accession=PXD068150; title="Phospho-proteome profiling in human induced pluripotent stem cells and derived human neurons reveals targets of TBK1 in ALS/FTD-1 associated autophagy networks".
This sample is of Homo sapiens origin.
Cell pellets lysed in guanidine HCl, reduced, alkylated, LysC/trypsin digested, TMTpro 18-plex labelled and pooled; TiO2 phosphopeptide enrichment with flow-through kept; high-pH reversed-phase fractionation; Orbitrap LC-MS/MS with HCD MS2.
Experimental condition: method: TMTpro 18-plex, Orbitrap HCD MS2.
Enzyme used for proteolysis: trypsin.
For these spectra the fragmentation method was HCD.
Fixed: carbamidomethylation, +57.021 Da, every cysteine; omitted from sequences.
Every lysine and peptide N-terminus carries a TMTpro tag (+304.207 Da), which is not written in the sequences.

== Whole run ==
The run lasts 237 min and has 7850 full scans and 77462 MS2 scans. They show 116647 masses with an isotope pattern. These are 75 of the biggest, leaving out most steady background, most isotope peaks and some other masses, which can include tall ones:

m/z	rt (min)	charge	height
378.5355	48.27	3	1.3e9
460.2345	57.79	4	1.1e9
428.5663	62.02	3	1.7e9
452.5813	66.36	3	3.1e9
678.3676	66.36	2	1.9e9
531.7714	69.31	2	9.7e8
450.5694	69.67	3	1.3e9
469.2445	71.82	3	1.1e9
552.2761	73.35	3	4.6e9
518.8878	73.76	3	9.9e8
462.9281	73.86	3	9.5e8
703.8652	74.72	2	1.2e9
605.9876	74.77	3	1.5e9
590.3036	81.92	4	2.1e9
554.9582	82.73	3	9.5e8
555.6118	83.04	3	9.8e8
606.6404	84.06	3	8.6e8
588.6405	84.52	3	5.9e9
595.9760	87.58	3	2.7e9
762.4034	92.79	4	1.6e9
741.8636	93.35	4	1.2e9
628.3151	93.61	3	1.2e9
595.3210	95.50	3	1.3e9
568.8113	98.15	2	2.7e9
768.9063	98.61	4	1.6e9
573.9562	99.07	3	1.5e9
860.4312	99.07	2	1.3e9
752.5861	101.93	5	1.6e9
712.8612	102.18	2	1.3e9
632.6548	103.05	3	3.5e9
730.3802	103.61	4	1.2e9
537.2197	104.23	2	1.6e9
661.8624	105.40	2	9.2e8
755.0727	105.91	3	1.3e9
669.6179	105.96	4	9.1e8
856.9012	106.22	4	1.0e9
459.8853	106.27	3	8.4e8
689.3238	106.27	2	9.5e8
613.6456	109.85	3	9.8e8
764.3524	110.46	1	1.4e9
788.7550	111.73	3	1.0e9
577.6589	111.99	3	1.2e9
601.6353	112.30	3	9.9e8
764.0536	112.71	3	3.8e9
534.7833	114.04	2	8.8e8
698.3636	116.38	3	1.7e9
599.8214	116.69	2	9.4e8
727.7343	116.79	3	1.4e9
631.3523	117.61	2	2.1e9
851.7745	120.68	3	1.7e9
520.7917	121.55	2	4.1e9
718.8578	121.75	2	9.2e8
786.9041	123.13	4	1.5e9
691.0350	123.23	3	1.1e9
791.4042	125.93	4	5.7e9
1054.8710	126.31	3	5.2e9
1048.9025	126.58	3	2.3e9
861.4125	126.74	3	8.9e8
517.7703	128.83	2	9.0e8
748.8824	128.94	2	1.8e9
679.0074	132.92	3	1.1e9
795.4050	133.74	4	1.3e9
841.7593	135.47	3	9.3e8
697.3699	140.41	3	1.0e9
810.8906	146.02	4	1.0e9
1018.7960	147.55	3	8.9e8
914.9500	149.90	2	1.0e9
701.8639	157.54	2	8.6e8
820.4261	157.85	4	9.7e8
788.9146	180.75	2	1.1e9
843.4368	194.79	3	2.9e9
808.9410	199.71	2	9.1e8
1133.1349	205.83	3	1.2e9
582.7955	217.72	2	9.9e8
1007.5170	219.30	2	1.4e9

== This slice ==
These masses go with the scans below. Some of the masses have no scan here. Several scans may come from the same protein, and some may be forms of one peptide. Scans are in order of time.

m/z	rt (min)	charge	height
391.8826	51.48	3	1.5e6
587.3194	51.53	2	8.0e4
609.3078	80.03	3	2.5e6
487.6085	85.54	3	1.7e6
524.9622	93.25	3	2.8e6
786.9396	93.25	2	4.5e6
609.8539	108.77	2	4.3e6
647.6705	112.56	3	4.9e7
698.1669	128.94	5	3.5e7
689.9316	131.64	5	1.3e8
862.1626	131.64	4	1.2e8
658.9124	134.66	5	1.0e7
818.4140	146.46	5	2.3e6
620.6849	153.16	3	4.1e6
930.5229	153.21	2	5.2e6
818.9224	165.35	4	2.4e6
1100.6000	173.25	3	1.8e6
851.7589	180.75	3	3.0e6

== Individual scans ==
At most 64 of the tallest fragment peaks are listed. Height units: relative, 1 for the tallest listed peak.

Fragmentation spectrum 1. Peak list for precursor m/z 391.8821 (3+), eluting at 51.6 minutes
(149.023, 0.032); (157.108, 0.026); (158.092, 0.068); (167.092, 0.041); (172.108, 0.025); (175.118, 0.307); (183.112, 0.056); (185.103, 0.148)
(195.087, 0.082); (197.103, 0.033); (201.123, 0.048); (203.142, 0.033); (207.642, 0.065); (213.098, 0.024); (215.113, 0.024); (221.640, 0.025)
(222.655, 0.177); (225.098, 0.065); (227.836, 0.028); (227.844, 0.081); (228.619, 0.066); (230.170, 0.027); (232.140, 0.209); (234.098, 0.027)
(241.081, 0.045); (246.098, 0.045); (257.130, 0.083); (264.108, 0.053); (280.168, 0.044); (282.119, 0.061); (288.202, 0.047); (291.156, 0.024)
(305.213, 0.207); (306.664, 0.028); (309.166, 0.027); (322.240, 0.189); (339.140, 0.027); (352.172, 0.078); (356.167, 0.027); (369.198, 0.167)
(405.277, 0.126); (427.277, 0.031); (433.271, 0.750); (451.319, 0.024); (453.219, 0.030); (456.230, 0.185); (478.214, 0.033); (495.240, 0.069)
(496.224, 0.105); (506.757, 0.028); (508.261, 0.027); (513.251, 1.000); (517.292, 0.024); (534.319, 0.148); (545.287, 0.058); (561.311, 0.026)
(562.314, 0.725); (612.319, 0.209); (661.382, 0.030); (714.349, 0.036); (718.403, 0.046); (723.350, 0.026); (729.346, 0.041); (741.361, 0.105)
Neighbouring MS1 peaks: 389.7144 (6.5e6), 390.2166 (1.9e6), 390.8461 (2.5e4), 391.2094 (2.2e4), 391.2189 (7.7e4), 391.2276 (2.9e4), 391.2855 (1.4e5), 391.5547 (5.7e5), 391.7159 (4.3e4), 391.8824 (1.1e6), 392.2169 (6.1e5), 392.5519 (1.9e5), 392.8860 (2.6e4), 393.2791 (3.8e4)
Leading candidate: QEVGSHGR, secure, 99%
Labelled peaks: 157.108 [y1-H2O]; 158.092 [y1-NH3]; 167.092 [internal-HG-CO]; 175.118 [y1]; 185.103 [y3^2]; 195.087 [internal-HG]; 197.103 [internal-SH-CO]; 215.113 [y2-NH3]; 225.098 [internal-SH]; 228.619 [y4^2]; 232.140 [y2]; 257.130 [y5^2]; 264.108 [internal-GSH-H2O]; 282.119 [internal-GSH]; 305.213 [intact tag]; 306.664 [y6^2]; 339.140 [internal-GSHG]; 352.172 [y3-NH3]; 369.198 [y3]; 405.277 [a1]; 433.271 [b1]; 456.230 [y4]; 495.240 [y5-H2O]; 496.224 [y5-NH3]; 513.251 [y5]; 534.319 [a2]; 545.287 [b2-NH3]; 562.314 [b2]; 612.319 [y6]; 661.382 [b3]; 718.403 [b4]; 723.350 [y7-H2O]; 741.361 [y7]

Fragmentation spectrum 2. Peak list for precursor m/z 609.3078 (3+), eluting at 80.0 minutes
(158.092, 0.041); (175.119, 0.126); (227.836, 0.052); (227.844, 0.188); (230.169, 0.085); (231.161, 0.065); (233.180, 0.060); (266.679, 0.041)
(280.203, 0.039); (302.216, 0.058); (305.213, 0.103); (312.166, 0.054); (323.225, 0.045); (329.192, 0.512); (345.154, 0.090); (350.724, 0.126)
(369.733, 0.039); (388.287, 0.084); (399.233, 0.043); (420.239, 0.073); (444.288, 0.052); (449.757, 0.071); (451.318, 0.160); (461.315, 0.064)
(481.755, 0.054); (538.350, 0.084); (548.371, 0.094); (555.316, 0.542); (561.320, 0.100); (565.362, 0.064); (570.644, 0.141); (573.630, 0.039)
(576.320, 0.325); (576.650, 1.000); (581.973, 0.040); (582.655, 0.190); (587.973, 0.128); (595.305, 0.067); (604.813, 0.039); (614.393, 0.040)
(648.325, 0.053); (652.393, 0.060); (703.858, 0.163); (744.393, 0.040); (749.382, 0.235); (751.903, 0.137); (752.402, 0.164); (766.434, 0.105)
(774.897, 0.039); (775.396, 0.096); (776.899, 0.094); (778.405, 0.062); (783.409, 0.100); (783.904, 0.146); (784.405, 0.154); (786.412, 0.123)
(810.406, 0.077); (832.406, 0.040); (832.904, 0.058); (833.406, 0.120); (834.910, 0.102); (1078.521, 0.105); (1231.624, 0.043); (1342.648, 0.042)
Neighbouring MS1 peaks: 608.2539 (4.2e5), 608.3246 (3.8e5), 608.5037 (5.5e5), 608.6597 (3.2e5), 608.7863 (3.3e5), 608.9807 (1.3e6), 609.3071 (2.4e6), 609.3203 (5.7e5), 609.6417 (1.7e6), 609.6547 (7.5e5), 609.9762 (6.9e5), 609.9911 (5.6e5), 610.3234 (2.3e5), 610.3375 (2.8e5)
Leading candidate: RAVS[Phospho]M[Oxidation]DNSNK, secure, 99%
Labelled peaks: 231.161 [b1^2]; 266.679 [b2^2]; 305.213 [intact tag]; 350.724 [b4-H3PO4^2]; 451.318 [y1]; 461.315 [b1]; 481.755 [b6-H3PO4^2]; 565.362 [y2]; 576.650 [parent-H3PO4^3]; 587.973 [parent-CH4SO^3]; 614.393 [b3-NH3]; 652.393 [y3]; 766.434 [y4]

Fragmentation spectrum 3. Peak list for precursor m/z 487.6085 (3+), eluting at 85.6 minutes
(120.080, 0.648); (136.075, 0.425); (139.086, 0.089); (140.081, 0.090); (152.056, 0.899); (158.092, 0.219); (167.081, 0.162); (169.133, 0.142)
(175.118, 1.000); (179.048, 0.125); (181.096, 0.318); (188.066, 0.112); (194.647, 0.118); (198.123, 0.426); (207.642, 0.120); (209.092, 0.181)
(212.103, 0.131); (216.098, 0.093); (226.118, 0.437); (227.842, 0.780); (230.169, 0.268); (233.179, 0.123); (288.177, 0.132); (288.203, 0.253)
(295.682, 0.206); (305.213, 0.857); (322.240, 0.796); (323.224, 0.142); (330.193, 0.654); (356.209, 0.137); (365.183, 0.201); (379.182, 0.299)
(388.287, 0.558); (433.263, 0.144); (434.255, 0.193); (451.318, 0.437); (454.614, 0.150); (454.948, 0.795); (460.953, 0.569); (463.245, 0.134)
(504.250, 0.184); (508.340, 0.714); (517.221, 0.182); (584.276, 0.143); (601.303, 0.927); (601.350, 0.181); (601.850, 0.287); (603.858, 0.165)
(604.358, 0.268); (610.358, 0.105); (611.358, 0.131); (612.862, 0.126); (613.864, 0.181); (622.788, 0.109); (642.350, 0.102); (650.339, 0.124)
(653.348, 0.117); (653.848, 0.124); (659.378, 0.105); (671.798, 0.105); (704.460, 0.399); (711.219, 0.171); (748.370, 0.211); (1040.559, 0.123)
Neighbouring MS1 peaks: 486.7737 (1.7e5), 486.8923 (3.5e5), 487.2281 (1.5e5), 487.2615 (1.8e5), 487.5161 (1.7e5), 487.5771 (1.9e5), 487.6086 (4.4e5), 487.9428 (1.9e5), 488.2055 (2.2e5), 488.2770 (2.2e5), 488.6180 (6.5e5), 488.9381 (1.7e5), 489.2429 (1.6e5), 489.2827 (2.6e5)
Leading candidate: ERS[Phospho]PVGK, secure, 98%
Labelled peaks: 295.682 [b2^2]; 305.213 [intact tag]; 330.193 [b3-H3PO4^2]; 379.182 [b3^2]; 434.255 [b1]; 451.318 [y1]; 454.948 [parent-H3PO4^3]; 508.340 [y2]; 659.378 [b3-H3PO4]; 704.460 [y4]

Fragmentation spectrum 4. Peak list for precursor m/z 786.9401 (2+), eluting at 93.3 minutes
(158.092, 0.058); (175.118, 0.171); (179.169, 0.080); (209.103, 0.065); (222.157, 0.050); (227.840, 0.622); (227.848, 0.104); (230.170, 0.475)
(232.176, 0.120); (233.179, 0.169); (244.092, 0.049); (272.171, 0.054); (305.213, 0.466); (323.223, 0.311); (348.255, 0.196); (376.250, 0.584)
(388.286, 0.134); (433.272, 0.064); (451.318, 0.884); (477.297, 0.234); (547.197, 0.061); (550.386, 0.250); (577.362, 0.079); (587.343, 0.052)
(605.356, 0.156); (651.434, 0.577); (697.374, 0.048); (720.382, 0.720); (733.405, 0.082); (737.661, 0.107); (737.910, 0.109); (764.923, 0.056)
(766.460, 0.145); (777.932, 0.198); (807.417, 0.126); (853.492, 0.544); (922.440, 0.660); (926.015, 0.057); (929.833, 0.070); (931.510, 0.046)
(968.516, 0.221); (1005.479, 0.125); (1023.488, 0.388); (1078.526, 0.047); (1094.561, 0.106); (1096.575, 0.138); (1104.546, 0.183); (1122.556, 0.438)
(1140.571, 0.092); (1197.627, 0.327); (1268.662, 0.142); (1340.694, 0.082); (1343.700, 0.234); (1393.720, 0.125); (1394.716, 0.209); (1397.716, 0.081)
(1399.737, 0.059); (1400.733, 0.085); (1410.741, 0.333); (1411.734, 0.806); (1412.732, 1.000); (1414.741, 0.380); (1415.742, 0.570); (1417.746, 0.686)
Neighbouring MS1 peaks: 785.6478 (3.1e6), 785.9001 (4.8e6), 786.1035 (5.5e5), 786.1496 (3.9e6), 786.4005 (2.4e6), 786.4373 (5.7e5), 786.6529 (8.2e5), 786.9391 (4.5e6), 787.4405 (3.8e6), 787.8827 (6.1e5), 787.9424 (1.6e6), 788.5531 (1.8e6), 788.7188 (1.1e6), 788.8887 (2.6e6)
Leading candidate: ATQDSDTVK, secure, 99%
Labelled peaks: 244.092 [internal-QD]; 305.213 [intact tag]; 348.255 [a1]; 376.250 [b1]; 451.318 [y1]; 477.297 [b2]; 550.386 [y2]; 577.362 [a3]; 587.343 [b3-H2O]; 605.356 [b3]; 651.434 [y3]; 720.382 [b4]; 766.460 [y4]; 777.932 [parent-H2O^2]; 807.417 [b5]; 853.492 [y5]; 922.440 [b6]; 968.516 [y6]; 1005.479 [b7-H2O]; 1023.488 [b7]; 1094.561 [a8]; 1096.575 [y7]; 1104.546 [b8-H2O]; 1122.556 [b8]; 1197.627 [y8]

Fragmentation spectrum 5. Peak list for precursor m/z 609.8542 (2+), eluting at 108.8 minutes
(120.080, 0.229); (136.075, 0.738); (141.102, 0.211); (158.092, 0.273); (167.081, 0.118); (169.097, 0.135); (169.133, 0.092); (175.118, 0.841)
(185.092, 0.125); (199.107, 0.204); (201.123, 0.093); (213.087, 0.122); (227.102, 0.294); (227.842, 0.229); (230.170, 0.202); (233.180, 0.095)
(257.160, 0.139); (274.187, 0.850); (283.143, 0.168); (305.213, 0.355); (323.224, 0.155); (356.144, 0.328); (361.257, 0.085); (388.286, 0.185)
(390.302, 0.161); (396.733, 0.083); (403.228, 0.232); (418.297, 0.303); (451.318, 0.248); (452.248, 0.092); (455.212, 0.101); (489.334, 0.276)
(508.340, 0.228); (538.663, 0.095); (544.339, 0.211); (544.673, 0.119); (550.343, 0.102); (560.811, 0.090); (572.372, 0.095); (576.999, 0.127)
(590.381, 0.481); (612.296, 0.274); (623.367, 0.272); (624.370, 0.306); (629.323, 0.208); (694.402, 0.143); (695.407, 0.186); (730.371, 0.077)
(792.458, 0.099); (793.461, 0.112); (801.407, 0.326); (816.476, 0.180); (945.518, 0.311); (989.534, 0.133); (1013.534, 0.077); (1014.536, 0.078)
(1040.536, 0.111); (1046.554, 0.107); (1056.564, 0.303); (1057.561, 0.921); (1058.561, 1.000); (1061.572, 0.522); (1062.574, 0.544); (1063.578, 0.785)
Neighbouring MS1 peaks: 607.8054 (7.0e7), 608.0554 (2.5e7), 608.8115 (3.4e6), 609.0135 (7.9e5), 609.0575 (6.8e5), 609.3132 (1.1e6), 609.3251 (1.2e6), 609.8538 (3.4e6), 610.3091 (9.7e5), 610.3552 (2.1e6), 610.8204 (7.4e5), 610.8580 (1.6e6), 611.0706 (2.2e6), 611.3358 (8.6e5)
Leading candidate: IATPEEVR, secure, 99%
Labelled peaks: 158.092 [y1-NH3]; 175.118 [y1]; 257.160 [y2-NH3]; 274.187 [y2]; 305.213 [intact tag]; 356.144 [internal-PEE]; 390.302 [a1]; 403.228 [y3]; 418.297 [b1]; 455.212 [internal-PEEV]; 489.334 [b2]; 572.372 [b3-H2O]; 590.381 [b3]; 612.296 [y5-NH3]; 629.323 [y5]; 730.371 [y6]; 801.407 [y7]; 816.476 [b5]; 945.518 [b6]

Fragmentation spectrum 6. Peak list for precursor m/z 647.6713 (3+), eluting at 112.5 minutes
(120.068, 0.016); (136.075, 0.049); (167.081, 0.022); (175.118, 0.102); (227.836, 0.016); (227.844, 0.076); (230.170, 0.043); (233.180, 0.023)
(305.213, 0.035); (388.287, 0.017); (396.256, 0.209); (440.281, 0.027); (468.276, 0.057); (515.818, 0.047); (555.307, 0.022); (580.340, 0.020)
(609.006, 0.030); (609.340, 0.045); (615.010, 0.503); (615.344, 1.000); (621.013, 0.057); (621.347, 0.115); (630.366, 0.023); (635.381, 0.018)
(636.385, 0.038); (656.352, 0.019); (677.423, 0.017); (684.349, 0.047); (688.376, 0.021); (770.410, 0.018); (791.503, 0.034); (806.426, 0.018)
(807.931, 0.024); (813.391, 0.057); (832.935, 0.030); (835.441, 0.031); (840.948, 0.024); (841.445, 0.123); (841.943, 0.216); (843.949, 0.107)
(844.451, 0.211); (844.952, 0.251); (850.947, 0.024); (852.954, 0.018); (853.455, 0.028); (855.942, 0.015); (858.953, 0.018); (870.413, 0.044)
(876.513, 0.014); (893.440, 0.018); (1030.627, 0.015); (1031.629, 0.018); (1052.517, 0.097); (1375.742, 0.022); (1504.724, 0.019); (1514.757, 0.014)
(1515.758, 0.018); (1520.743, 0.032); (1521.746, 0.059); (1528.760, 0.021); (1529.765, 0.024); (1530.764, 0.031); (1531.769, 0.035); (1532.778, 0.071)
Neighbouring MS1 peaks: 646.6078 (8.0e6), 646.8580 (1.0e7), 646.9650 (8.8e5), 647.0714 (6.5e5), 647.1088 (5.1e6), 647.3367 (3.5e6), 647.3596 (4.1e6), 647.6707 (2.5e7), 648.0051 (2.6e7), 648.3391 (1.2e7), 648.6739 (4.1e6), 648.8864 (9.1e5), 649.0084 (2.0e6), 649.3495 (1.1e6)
Leading candidate: YSEEGLS[Phospho]PSKR, secure, 99%
Labelled peaks: 136.075 [Y immonium]; 175.118 [y1]; 305.213 [intact tag]; 396.256 [y4^2]; 440.281 [a1]; 468.276 [b1]; 515.818 [y7-H3PO4^2]; 555.307 [b2]; 580.340 [y8-H3PO4^2]; 615.010 [parent-H3PO4^3]; 615.344 [parent-H3PO4^3 13C]; 656.352 [a3]; 677.423 [y3-NH3]; 684.349 [b3]; 688.376 [y10-H3PO4^2]; 791.503 [y4]; 813.391 [b4]; 870.413 [b5]; 1030.627 [y7-H3PO4]; 1031.629 [y7-H3PO4 13C]; 1052.517 [b7-H3PO4]; 1375.742 [y10-H3PO4]

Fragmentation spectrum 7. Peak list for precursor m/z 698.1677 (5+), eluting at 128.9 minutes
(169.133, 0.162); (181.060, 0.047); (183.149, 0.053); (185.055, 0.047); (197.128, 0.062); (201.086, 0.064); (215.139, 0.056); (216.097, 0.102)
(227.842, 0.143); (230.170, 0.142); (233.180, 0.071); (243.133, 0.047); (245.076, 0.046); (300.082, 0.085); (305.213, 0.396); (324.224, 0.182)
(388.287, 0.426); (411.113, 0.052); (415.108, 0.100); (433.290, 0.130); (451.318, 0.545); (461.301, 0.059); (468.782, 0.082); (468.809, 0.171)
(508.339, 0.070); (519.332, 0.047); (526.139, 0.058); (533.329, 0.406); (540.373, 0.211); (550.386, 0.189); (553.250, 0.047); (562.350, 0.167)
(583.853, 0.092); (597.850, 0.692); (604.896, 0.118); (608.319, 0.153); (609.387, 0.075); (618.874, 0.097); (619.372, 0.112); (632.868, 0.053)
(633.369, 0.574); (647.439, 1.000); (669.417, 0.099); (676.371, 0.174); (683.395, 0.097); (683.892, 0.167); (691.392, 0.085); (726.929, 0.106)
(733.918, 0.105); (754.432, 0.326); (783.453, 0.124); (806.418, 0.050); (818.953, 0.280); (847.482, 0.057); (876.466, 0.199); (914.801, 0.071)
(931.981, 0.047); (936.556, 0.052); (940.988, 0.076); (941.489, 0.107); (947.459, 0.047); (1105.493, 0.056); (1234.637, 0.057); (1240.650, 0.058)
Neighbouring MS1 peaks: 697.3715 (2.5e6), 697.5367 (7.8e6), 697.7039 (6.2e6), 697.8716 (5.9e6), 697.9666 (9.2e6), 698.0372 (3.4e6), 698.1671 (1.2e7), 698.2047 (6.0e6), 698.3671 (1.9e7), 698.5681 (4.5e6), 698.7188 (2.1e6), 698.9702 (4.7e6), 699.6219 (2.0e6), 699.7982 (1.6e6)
Leading candidate: KGAAEEAELEDS[Phospho]DDEEKPVK at M+1, secure, 99%
Labelled peaks: 169.133 [internal-PV-CO]; 197.128 [internal-PV]; 201.086 [internal-AE]; 215.139 [internal-EL-CO]; 243.133 [internal-EL]; 245.076 [internal-ED]; 305.213 [intact tag]; 324.224 [y3^2]; 433.290 [b3^2]; 451.318 [y1]; 468.809 [b4^2]; 533.329 [b5^2]; 540.373 [y4^2]; 550.386 [y2]; 562.350 [internal-EK]; 597.850 [b6^2]; 604.896 [y5^2]; 633.369 [b7^2]; 647.439 [y3]; 669.417 [y6^2]; 691.392 [internal-EEK]; 726.929 [y7^2]; 754.432 [b9^2]; 806.418 [internal-DEEK]; 818.953 [b10^2]; 876.466 [b11^2]; 940.988 [y11-H3PO4^2]; 941.489 [y11-H3PO4^2 13C]

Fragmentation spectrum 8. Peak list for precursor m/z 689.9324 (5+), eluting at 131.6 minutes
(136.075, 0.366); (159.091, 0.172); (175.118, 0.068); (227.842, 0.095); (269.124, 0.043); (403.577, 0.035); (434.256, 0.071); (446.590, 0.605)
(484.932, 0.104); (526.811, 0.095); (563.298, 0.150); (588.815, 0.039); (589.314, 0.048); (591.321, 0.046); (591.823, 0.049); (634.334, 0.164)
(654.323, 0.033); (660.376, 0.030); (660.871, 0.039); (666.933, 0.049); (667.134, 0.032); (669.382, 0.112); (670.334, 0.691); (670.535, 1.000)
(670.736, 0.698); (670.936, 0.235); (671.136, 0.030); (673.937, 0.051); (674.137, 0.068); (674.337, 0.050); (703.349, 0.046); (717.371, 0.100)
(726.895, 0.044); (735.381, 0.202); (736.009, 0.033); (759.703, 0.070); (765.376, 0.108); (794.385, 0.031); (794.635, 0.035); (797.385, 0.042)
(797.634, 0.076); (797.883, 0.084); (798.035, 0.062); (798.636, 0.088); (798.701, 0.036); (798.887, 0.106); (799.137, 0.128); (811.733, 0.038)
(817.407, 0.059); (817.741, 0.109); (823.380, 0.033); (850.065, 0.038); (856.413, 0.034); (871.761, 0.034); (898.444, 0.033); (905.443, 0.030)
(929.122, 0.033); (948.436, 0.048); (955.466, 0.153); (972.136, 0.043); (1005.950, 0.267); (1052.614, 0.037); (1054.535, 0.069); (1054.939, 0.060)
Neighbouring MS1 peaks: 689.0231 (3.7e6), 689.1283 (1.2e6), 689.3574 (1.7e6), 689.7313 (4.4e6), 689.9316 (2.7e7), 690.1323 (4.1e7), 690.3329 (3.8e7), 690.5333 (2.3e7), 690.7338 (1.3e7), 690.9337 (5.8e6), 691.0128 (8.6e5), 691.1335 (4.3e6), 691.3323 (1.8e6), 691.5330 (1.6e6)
Leading candidate: EEATYGVWAERDS[Phospho]DDERPSFGGKR, secure, 99%
Labelled peaks: 136.075 [Y immonium]; 159.091 [W immonium]; 175.118 [y1]; 403.577 [y8^3]; 434.256 [b1]; 446.590 [y9^3]; 484.932 [y10^3]; 526.811 [y7^2]; 563.298 [b2]; 634.334 [b3]; 660.376 [y9-H2O^2]; 660.871 [y9-NH3^2]; 669.382 [y9^2]; 670.334 [parent-H3PO4^5]; 670.535 [parent-H3PO4^5 13C]; 670.736 [parent-H3PO4^5 13C2]; 670.936 [parent-H3PO4^5 13C3]; 717.371 [b4-H2O]; 726.895 [y10^2]; 735.381 [b4]; 736.009 [y16^3]; 798.035 [y17^3]; 850.065 [y19^3]; 856.413 [b12^2]; 898.444 [b5]; 948.436 [b14-H3PO4^2]; 955.466 [b6]; 1005.950 [b15-H3PO4^2]; 1052.614 [y7]; 1054.535 [b7]; 1054.939 [b15^2]

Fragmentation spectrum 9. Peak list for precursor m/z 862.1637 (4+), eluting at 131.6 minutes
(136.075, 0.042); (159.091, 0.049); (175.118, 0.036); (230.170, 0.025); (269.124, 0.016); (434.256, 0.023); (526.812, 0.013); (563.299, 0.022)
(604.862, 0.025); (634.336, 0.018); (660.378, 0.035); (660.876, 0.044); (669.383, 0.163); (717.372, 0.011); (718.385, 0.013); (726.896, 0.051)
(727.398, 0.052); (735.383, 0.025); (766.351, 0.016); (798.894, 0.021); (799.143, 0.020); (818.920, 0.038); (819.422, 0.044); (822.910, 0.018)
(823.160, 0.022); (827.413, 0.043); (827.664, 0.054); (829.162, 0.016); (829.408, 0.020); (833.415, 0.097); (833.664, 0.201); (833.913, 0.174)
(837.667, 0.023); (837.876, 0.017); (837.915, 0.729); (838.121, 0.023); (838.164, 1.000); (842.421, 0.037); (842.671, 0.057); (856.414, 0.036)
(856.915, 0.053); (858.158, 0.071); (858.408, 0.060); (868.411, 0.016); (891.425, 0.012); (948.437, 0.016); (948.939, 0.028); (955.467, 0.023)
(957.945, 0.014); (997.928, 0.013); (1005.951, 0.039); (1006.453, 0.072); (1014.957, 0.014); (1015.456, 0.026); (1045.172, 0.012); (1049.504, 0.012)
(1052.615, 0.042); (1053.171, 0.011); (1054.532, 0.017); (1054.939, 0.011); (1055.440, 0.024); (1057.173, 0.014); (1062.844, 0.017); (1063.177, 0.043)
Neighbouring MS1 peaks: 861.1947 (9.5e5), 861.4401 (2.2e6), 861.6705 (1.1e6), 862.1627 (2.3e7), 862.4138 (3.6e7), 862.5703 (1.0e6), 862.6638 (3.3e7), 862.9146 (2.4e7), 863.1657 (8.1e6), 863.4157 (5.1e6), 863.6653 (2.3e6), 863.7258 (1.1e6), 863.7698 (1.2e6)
The same neutral mass as scan 8, in a different charge state and at about the same time. Recurring here: that scan's b7, b12^2, b15^2, y1, y7, y7^2, y9^2 and y10^2.
Leading candidate: EEATYGVWAERDS[Phospho]DDERPSFGGKR, secure, 99%
Labelled peaks: 136.075 [Y immonium]; 159.091 [W immonium]; 175.118 [y1]; 434.256 [b1]; 526.812 [y7^2]; 563.299 [b2]; 604.862 [y8^2]; 634.336 [b3]; 660.378 [y9-H2O^2]; 660.876 [y9-NH3^2]; 669.383 [y9^2]; 717.372 [b4-H2O]; 718.385 [y10-NH3^2]; 726.896 [y10^2]; 727.398 [y10^2 13C]; 735.383 [b4]; 798.894 [b11^2]; 818.920 [y12-H3PO4^2]; 819.422 [y12-H3PO4^2 13C]; 837.667 [parent-H3PO4^4]; 856.414 [b12^2]; 856.915 [b12^2 13C]; 948.437 [b14-H3PO4^2]; 948.939 [b14-H3PO4^2 13C]; 955.467 [b6]; 1005.951 [b15-H3PO4^2]; 1006.453 [b15-H3PO4^2 13C]; 1052.615 [y7]; 1054.532 [b7]; 1054.939 [b15^2]; 1055.440 [b15^2 13C]

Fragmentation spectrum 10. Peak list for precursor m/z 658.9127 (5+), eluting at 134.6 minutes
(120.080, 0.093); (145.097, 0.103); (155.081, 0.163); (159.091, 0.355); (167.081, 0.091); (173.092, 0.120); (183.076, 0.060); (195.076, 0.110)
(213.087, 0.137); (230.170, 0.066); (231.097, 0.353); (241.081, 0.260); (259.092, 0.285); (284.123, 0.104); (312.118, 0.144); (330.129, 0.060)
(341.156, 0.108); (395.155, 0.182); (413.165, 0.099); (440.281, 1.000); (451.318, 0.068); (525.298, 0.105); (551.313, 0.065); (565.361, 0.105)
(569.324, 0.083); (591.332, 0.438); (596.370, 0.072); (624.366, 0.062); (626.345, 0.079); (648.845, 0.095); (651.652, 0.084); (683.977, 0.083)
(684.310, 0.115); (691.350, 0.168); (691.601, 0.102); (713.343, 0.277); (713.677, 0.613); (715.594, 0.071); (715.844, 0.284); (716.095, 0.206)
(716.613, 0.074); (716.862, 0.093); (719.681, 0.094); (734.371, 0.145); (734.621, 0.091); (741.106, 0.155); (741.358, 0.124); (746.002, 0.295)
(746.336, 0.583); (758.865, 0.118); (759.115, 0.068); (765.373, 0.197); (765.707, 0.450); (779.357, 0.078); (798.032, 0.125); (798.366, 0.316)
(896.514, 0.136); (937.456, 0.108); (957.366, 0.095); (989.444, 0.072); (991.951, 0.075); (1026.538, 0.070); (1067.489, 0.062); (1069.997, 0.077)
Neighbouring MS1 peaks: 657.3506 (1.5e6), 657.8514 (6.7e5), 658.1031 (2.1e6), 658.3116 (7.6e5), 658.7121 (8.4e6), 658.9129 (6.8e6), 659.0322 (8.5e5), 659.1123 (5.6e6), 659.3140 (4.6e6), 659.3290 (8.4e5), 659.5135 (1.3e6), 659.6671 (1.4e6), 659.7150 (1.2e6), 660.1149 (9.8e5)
Leading candidate: EEAT[Phospho]YGVWAERDSDDERPSFGGK at M+1, uncertain, 50%; else EEATY[Phospho]GVWAERDSDDERPSFGGK at M+1, outside chance, 30%; else something unlisted, outside chance, 20%
Labelled peaks (top candidate): 120.080 [F immonium]; 159.091 [W immonium]; 451.318 [y1]; 565.361 [y3]; 591.332 [y8^2]; 648.845 [y9^2]; 741.358 [y11-NH3^2]; 896.514 [y6]; 937.456 [b6-H3PO4]; 1069.997 [y16-NH3^2]

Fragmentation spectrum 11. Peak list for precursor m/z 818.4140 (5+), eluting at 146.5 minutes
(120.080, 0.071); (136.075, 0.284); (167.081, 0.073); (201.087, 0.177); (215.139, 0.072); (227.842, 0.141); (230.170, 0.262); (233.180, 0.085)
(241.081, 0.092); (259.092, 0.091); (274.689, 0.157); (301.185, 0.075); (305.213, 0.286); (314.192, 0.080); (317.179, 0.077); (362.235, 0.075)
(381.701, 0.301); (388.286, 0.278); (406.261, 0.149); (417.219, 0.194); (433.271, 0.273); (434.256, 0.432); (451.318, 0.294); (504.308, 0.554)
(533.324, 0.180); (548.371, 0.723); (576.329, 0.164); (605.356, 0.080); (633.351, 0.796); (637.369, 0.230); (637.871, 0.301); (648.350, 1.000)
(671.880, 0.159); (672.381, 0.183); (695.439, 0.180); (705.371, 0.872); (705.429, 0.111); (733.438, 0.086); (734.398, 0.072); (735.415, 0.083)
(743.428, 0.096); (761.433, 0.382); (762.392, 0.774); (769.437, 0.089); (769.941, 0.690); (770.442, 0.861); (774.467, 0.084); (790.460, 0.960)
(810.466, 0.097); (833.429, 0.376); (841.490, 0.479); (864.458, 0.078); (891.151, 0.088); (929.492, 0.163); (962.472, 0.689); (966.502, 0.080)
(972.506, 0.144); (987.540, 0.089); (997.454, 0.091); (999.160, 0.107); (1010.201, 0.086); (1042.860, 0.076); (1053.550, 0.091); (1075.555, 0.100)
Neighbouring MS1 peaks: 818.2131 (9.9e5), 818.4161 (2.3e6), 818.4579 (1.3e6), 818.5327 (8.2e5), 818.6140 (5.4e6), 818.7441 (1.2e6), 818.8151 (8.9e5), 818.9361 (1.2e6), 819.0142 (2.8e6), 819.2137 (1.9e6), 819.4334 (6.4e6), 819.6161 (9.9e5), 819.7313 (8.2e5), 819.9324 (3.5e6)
Leading candidate: GAAEEAELEDS[Phospho]DDEEKPVKQDDFPK, secure, 99%
Labelled peaks: 120.080 [F immonium]; 274.689 [y2^2]; 305.213 [intact tag]; 362.235 [b1]; 433.271 [b2]; 451.318 [y1]; 504.308 [b3]; 548.371 [y2]; 605.356 [a4]; 633.351 [b4]; 695.439 [y3]; 705.429 [y10^3]; 734.398 [a5]; 743.428 [y7^2]; 762.392 [b5]; 810.466 [y4]; 833.429 [b6]; 841.490 [y9^2]; 962.472 [b7]; 987.540 [internal-PVKQDD]; 1042.860 [y18^3]; 1053.550 [y6]; 1075.555 [b8]

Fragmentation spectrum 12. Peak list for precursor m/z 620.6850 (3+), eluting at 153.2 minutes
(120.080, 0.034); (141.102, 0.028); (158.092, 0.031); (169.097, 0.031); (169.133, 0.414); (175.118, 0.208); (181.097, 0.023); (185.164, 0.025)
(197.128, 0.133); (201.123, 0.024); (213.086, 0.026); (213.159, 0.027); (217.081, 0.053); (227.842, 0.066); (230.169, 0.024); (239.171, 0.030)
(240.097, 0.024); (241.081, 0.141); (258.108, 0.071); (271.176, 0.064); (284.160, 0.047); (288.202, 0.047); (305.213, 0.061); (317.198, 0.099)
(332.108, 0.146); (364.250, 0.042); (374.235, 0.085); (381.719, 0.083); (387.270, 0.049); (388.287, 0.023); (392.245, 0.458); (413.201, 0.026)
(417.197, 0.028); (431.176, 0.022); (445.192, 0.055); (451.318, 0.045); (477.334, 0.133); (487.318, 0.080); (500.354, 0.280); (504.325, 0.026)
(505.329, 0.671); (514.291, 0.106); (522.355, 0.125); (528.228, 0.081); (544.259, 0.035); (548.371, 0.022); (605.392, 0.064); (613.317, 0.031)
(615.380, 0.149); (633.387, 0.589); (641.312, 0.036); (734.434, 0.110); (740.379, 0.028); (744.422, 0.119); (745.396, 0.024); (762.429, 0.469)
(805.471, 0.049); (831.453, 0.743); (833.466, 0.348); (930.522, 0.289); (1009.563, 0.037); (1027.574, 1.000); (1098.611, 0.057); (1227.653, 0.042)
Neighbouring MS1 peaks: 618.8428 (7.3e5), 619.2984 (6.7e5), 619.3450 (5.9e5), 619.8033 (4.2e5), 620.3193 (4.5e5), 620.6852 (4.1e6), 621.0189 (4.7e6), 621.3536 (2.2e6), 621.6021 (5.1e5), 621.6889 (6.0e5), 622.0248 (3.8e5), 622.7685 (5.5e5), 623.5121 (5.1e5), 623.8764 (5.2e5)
Leading candidate: SIQEAPVSEDLVIR, secure, 99%
Labelled peaks: 141.102 [internal-AP-CO]; 158.092 [y1-NH3]; 169.097 [internal-AP]; 169.133 [internal-PV-CO]; 175.118 [y1]; 185.164 [internal-LV-CO]; 197.128 [internal-PV]; 213.159 [internal-LV]; 217.081 [internal-SE]; 240.097 [internal-QE-H2O]; 258.108 [internal-QE]; 271.176 [y2-NH3]; 284.160 [internal-PVS]; 288.202 [y2]; 305.213 [intact tag]; 332.108 [internal-SED]; 364.250 [a1]; 387.270 [y3]; 392.245 [b1]; 413.201 [internal-PVSE]; 431.176 [internal-VSED]; 445.192 [internal-SEDL]; 477.334 [a2]; 487.318 [b2-H2O]; 500.354 [y4]; 505.329 [b2]; 514.291 [y9^2]; 528.228 [internal-PVSED]; 605.392 [a3]; 615.380 [y5]; 633.387 [b3]; 641.312 [internal-PVSEDL]; 734.434 [a4]; 744.422 [y6]; 745.396 [b4-NH3]; 762.429 [b4]; 805.471 [a5]; 831.453 [y7]; 833.466 [b5]; 930.522 [b6]; 1009.563 [y9-H2O]; 1027.574 [y9]; 1098.611 [y10]; 1227.653 [y11]

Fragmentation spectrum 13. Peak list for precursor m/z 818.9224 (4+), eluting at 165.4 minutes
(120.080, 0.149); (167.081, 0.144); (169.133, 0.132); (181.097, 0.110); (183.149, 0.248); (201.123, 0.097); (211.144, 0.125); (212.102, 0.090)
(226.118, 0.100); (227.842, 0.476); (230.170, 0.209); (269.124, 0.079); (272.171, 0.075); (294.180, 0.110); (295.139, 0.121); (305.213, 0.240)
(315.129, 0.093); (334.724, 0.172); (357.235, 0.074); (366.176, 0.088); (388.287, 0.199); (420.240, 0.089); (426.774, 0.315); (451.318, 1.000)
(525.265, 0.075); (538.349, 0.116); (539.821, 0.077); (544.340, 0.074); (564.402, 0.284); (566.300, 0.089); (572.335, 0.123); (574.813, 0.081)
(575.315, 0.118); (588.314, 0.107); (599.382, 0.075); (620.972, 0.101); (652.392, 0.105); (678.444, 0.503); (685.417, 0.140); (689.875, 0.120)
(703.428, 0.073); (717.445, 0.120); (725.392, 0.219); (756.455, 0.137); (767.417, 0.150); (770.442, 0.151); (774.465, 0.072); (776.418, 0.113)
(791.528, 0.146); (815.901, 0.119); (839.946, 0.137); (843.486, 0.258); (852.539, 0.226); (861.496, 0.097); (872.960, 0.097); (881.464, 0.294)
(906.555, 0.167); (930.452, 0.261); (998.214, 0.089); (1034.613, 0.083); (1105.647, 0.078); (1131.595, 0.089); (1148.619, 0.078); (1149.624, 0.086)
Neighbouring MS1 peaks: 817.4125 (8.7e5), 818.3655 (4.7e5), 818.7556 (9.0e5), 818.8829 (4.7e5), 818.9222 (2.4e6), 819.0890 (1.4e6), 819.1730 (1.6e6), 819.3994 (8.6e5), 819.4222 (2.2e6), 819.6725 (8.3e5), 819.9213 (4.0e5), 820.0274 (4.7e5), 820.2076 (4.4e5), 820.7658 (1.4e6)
Leading candidate: KDPESSGS[Phospho]ATQT[Phospho]PLAQDINIK, outside chance, 30%; else KDPESS[Phospho]GSATQT[Phospho]PLAQDINIK, outside chance, 20%; else KDPES[Phospho]SGSATQT[Phospho]PLAQDINIK, outside chance, 20%; else KDPESSGS[Phospho]AT[Phospho]QTPLAQDINIK, outside chance, 10%; else something unlisted, outside chance, 20%
Labelled peaks (top candidate): 305.213 [intact tag]; 315.129 [internal-AQD]; 426.774 [b2^2]; 451.318 [y1]; 525.265 [internal-PLAQD]; 539.821 [b4^2]; 564.402 [y2]; 678.444 [y3]; 689.875 [b8-H3PO4^2]; 725.392 [b9-H3PO4^2]; 791.528 [y4]; 815.901 [b10-H2O^2]; 839.946 [b11-H3PO4^2]; 852.539 [b2]; 906.555 [y5]; 930.452 [b12-H3PO4^2]; 1034.613 [y6]; 1105.647 [y7]

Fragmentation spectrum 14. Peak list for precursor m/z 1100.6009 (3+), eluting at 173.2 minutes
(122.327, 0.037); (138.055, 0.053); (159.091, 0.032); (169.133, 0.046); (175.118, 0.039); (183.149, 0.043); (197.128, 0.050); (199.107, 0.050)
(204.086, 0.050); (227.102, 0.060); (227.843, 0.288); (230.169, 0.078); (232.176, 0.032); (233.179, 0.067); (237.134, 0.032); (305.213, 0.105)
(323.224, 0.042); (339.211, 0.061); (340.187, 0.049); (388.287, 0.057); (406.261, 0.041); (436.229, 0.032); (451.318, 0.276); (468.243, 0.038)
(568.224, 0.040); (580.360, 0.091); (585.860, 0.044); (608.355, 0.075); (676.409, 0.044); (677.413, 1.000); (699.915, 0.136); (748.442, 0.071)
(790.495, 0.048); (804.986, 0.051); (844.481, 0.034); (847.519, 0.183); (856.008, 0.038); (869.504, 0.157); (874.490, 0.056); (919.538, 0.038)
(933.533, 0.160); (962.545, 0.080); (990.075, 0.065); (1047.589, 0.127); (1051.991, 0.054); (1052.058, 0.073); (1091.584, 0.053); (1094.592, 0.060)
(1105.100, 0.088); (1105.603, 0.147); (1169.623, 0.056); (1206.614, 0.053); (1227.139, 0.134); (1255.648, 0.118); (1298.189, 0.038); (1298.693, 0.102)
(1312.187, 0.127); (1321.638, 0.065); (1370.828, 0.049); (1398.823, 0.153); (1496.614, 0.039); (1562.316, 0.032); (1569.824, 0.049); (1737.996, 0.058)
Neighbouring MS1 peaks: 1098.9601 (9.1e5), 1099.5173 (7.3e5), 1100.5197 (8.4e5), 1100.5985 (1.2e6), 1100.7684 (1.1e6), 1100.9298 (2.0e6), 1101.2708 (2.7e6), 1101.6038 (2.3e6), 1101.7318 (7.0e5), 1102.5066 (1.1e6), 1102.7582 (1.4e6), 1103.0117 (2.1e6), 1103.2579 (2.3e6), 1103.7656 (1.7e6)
Leading candidate: TICAILENY[Phospho]QTEKGITVPEK, uncertain, 45%; else TICAILENYQT[Phospho]EKGITVPEK, outside chance, 25%; else TICAILENYQTEKGIT[Phospho]VPEK, outside chance, 15%
Labelled peaks (top candidate): 305.213 [intact tag]; 339.211 [y3^2]; 406.261 [b1]; 451.318 [y1]; 580.360 [y2]; 677.413 [y3]; 804.986 [y9^2]; 919.538 [y11^2]; 1094.592 [parent-H2O^3]; 1312.187 [b17^2]

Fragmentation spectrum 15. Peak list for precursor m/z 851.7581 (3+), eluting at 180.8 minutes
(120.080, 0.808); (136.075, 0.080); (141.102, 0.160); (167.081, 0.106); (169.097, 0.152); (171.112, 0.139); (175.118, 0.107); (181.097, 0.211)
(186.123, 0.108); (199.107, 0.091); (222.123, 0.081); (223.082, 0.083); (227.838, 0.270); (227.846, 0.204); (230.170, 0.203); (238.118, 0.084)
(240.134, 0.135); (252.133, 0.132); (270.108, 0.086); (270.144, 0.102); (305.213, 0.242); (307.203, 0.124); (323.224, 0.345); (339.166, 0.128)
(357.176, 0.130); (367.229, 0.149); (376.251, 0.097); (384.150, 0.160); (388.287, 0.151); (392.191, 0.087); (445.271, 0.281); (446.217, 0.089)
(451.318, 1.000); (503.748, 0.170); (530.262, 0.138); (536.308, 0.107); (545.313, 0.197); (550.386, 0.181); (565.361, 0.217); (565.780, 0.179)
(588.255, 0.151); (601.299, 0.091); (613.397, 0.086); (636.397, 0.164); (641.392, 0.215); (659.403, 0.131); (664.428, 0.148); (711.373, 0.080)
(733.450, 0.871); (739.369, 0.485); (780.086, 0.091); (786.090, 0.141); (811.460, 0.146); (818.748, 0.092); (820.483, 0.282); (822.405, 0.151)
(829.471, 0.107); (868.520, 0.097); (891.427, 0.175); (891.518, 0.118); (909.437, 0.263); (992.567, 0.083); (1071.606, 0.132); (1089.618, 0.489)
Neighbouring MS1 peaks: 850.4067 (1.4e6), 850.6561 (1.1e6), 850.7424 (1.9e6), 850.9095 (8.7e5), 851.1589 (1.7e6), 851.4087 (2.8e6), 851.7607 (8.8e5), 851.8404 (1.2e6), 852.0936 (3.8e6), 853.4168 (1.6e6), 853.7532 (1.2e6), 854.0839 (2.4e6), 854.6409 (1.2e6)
Leading candidate: AS[Phospho]PVTS[Phospho]PAAAFPTASPANK, favoured, 80%; else AS[Phospho]PVT[Phospho]SPAAAFPTASPANK, outside chance, 15%
Labelled peaks (top candidate): 120.080 [F immonium]; 141.102 [internal-PA-CO]; 169.097 [internal-PA]; 171.112 [internal-PT-CO]; 181.097 [internal-PT-H2O]; 199.107 [internal-PT]; 240.134 [internal-PAA]; 252.133 [internal-PTA-H2O]; 270.144 [internal-PTA]; 305.213 [intact tag]; 357.176 [internal-PTAS]; 367.229 [y4^2]; 376.251 [b1]; 445.271 [b2-H3PO4]; 451.318 [y1]; 536.308 [y8-H2O^2]; 545.313 [y8^2]; 565.361 [y2]; 636.397 [y3]; 641.392 [b4-H3PO4]; 711.373 [a4]; 733.450 [y4]; 739.369 [b4]; 820.483 [y5]; 822.405 [b5-H2O]; 891.518 [y6]; 909.437 [b6-H3PO4]; 992.567 [y7]; 1071.606 [y8-H2O]; 1089.618 [y8]

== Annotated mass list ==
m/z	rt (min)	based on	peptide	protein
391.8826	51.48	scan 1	QEVGSHGR	SARS1
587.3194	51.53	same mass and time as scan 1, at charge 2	QEVGSHGR	SARS1
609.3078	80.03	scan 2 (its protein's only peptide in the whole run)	RAVS[Phospho]M[Oxidation]DNSNK	FOXO3 (rests on one peptide)
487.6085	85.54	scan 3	ERS[Phospho]PVGK	TOR1AIP1
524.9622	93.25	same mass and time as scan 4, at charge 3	ATQDSDTVK	TOR1AIP1
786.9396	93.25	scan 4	ATQDSDTVK	TOR1AIP1
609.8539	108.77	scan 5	IATPEEVR	BAZ2A
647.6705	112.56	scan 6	YSEEGLS[Phospho]PSKR	BAZ2A
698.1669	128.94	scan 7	KGAAEEAELEDS[Phospho]DDEEKPVK at M+1	TFIP11
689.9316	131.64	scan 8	EEATYGVWAERDS[Phospho]DDERPSFGGKR	TFIP11
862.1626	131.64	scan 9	EEATYGVWAERDS[Phospho]DDERPSFGGKR	TFIP11
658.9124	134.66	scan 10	EEAT[Phospho]YGVWAERDSDDERPSFGGK at M+1 (uncertain)	TFIP11, if the peptide is right
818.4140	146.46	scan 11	GAAEEAELEDS[Phospho]DDEEKPVKQDDFPK	TFIP11
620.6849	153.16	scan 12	SIQEAPVSEDLVIR	TOR1AIP1
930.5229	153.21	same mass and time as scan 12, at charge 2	SIQEAPVSEDLVIR	TOR1AIP1
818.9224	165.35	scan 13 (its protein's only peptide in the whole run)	KDPESSGS[Phospho]ATQT[Phospho]PLAQDINIK (site uncertain)	MAML1 (rests on one peptide)
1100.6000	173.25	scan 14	TICAILENY[Phospho]QTEKGITVPEK (site uncertain)	SARS1
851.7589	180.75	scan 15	AS[Phospho]PVTS[Phospho]PAAAFPTASPANK (site uncertain)	BAZ2A

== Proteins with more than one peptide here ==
- Scans 1 and 14: 2 peptides of Serine--tRNA ligase, cytoplasmic (SARS1, P49591). These scans cover residues 303-310 and 436-455 of its 514 residues.
- Scans 3, 4 and 12: 3 peptides of Torsin-1A-interacting protein 1 (TOR1AIP1, Q5JTV8). These scans cover residues 77-83, 179-192 and 450-458 of its 583 residues.
- Scans 5, 6 and 15: 3 peptides of Bromodomain adjacent to zinc finger domain protein 2A (BAZ2A, Q9UIF9). These scans cover residues 495-513, 546-553 and 1777-1787 of its 1905 residues.
- Scans 7, 8, 9 and 11: 3 peptides of Tuftelin-interacting protein 11 (TFIP11, Q9UBB9). These scans cover residues 47-70 and 87-112 of its 837 residues. Scan 10 may belong here too.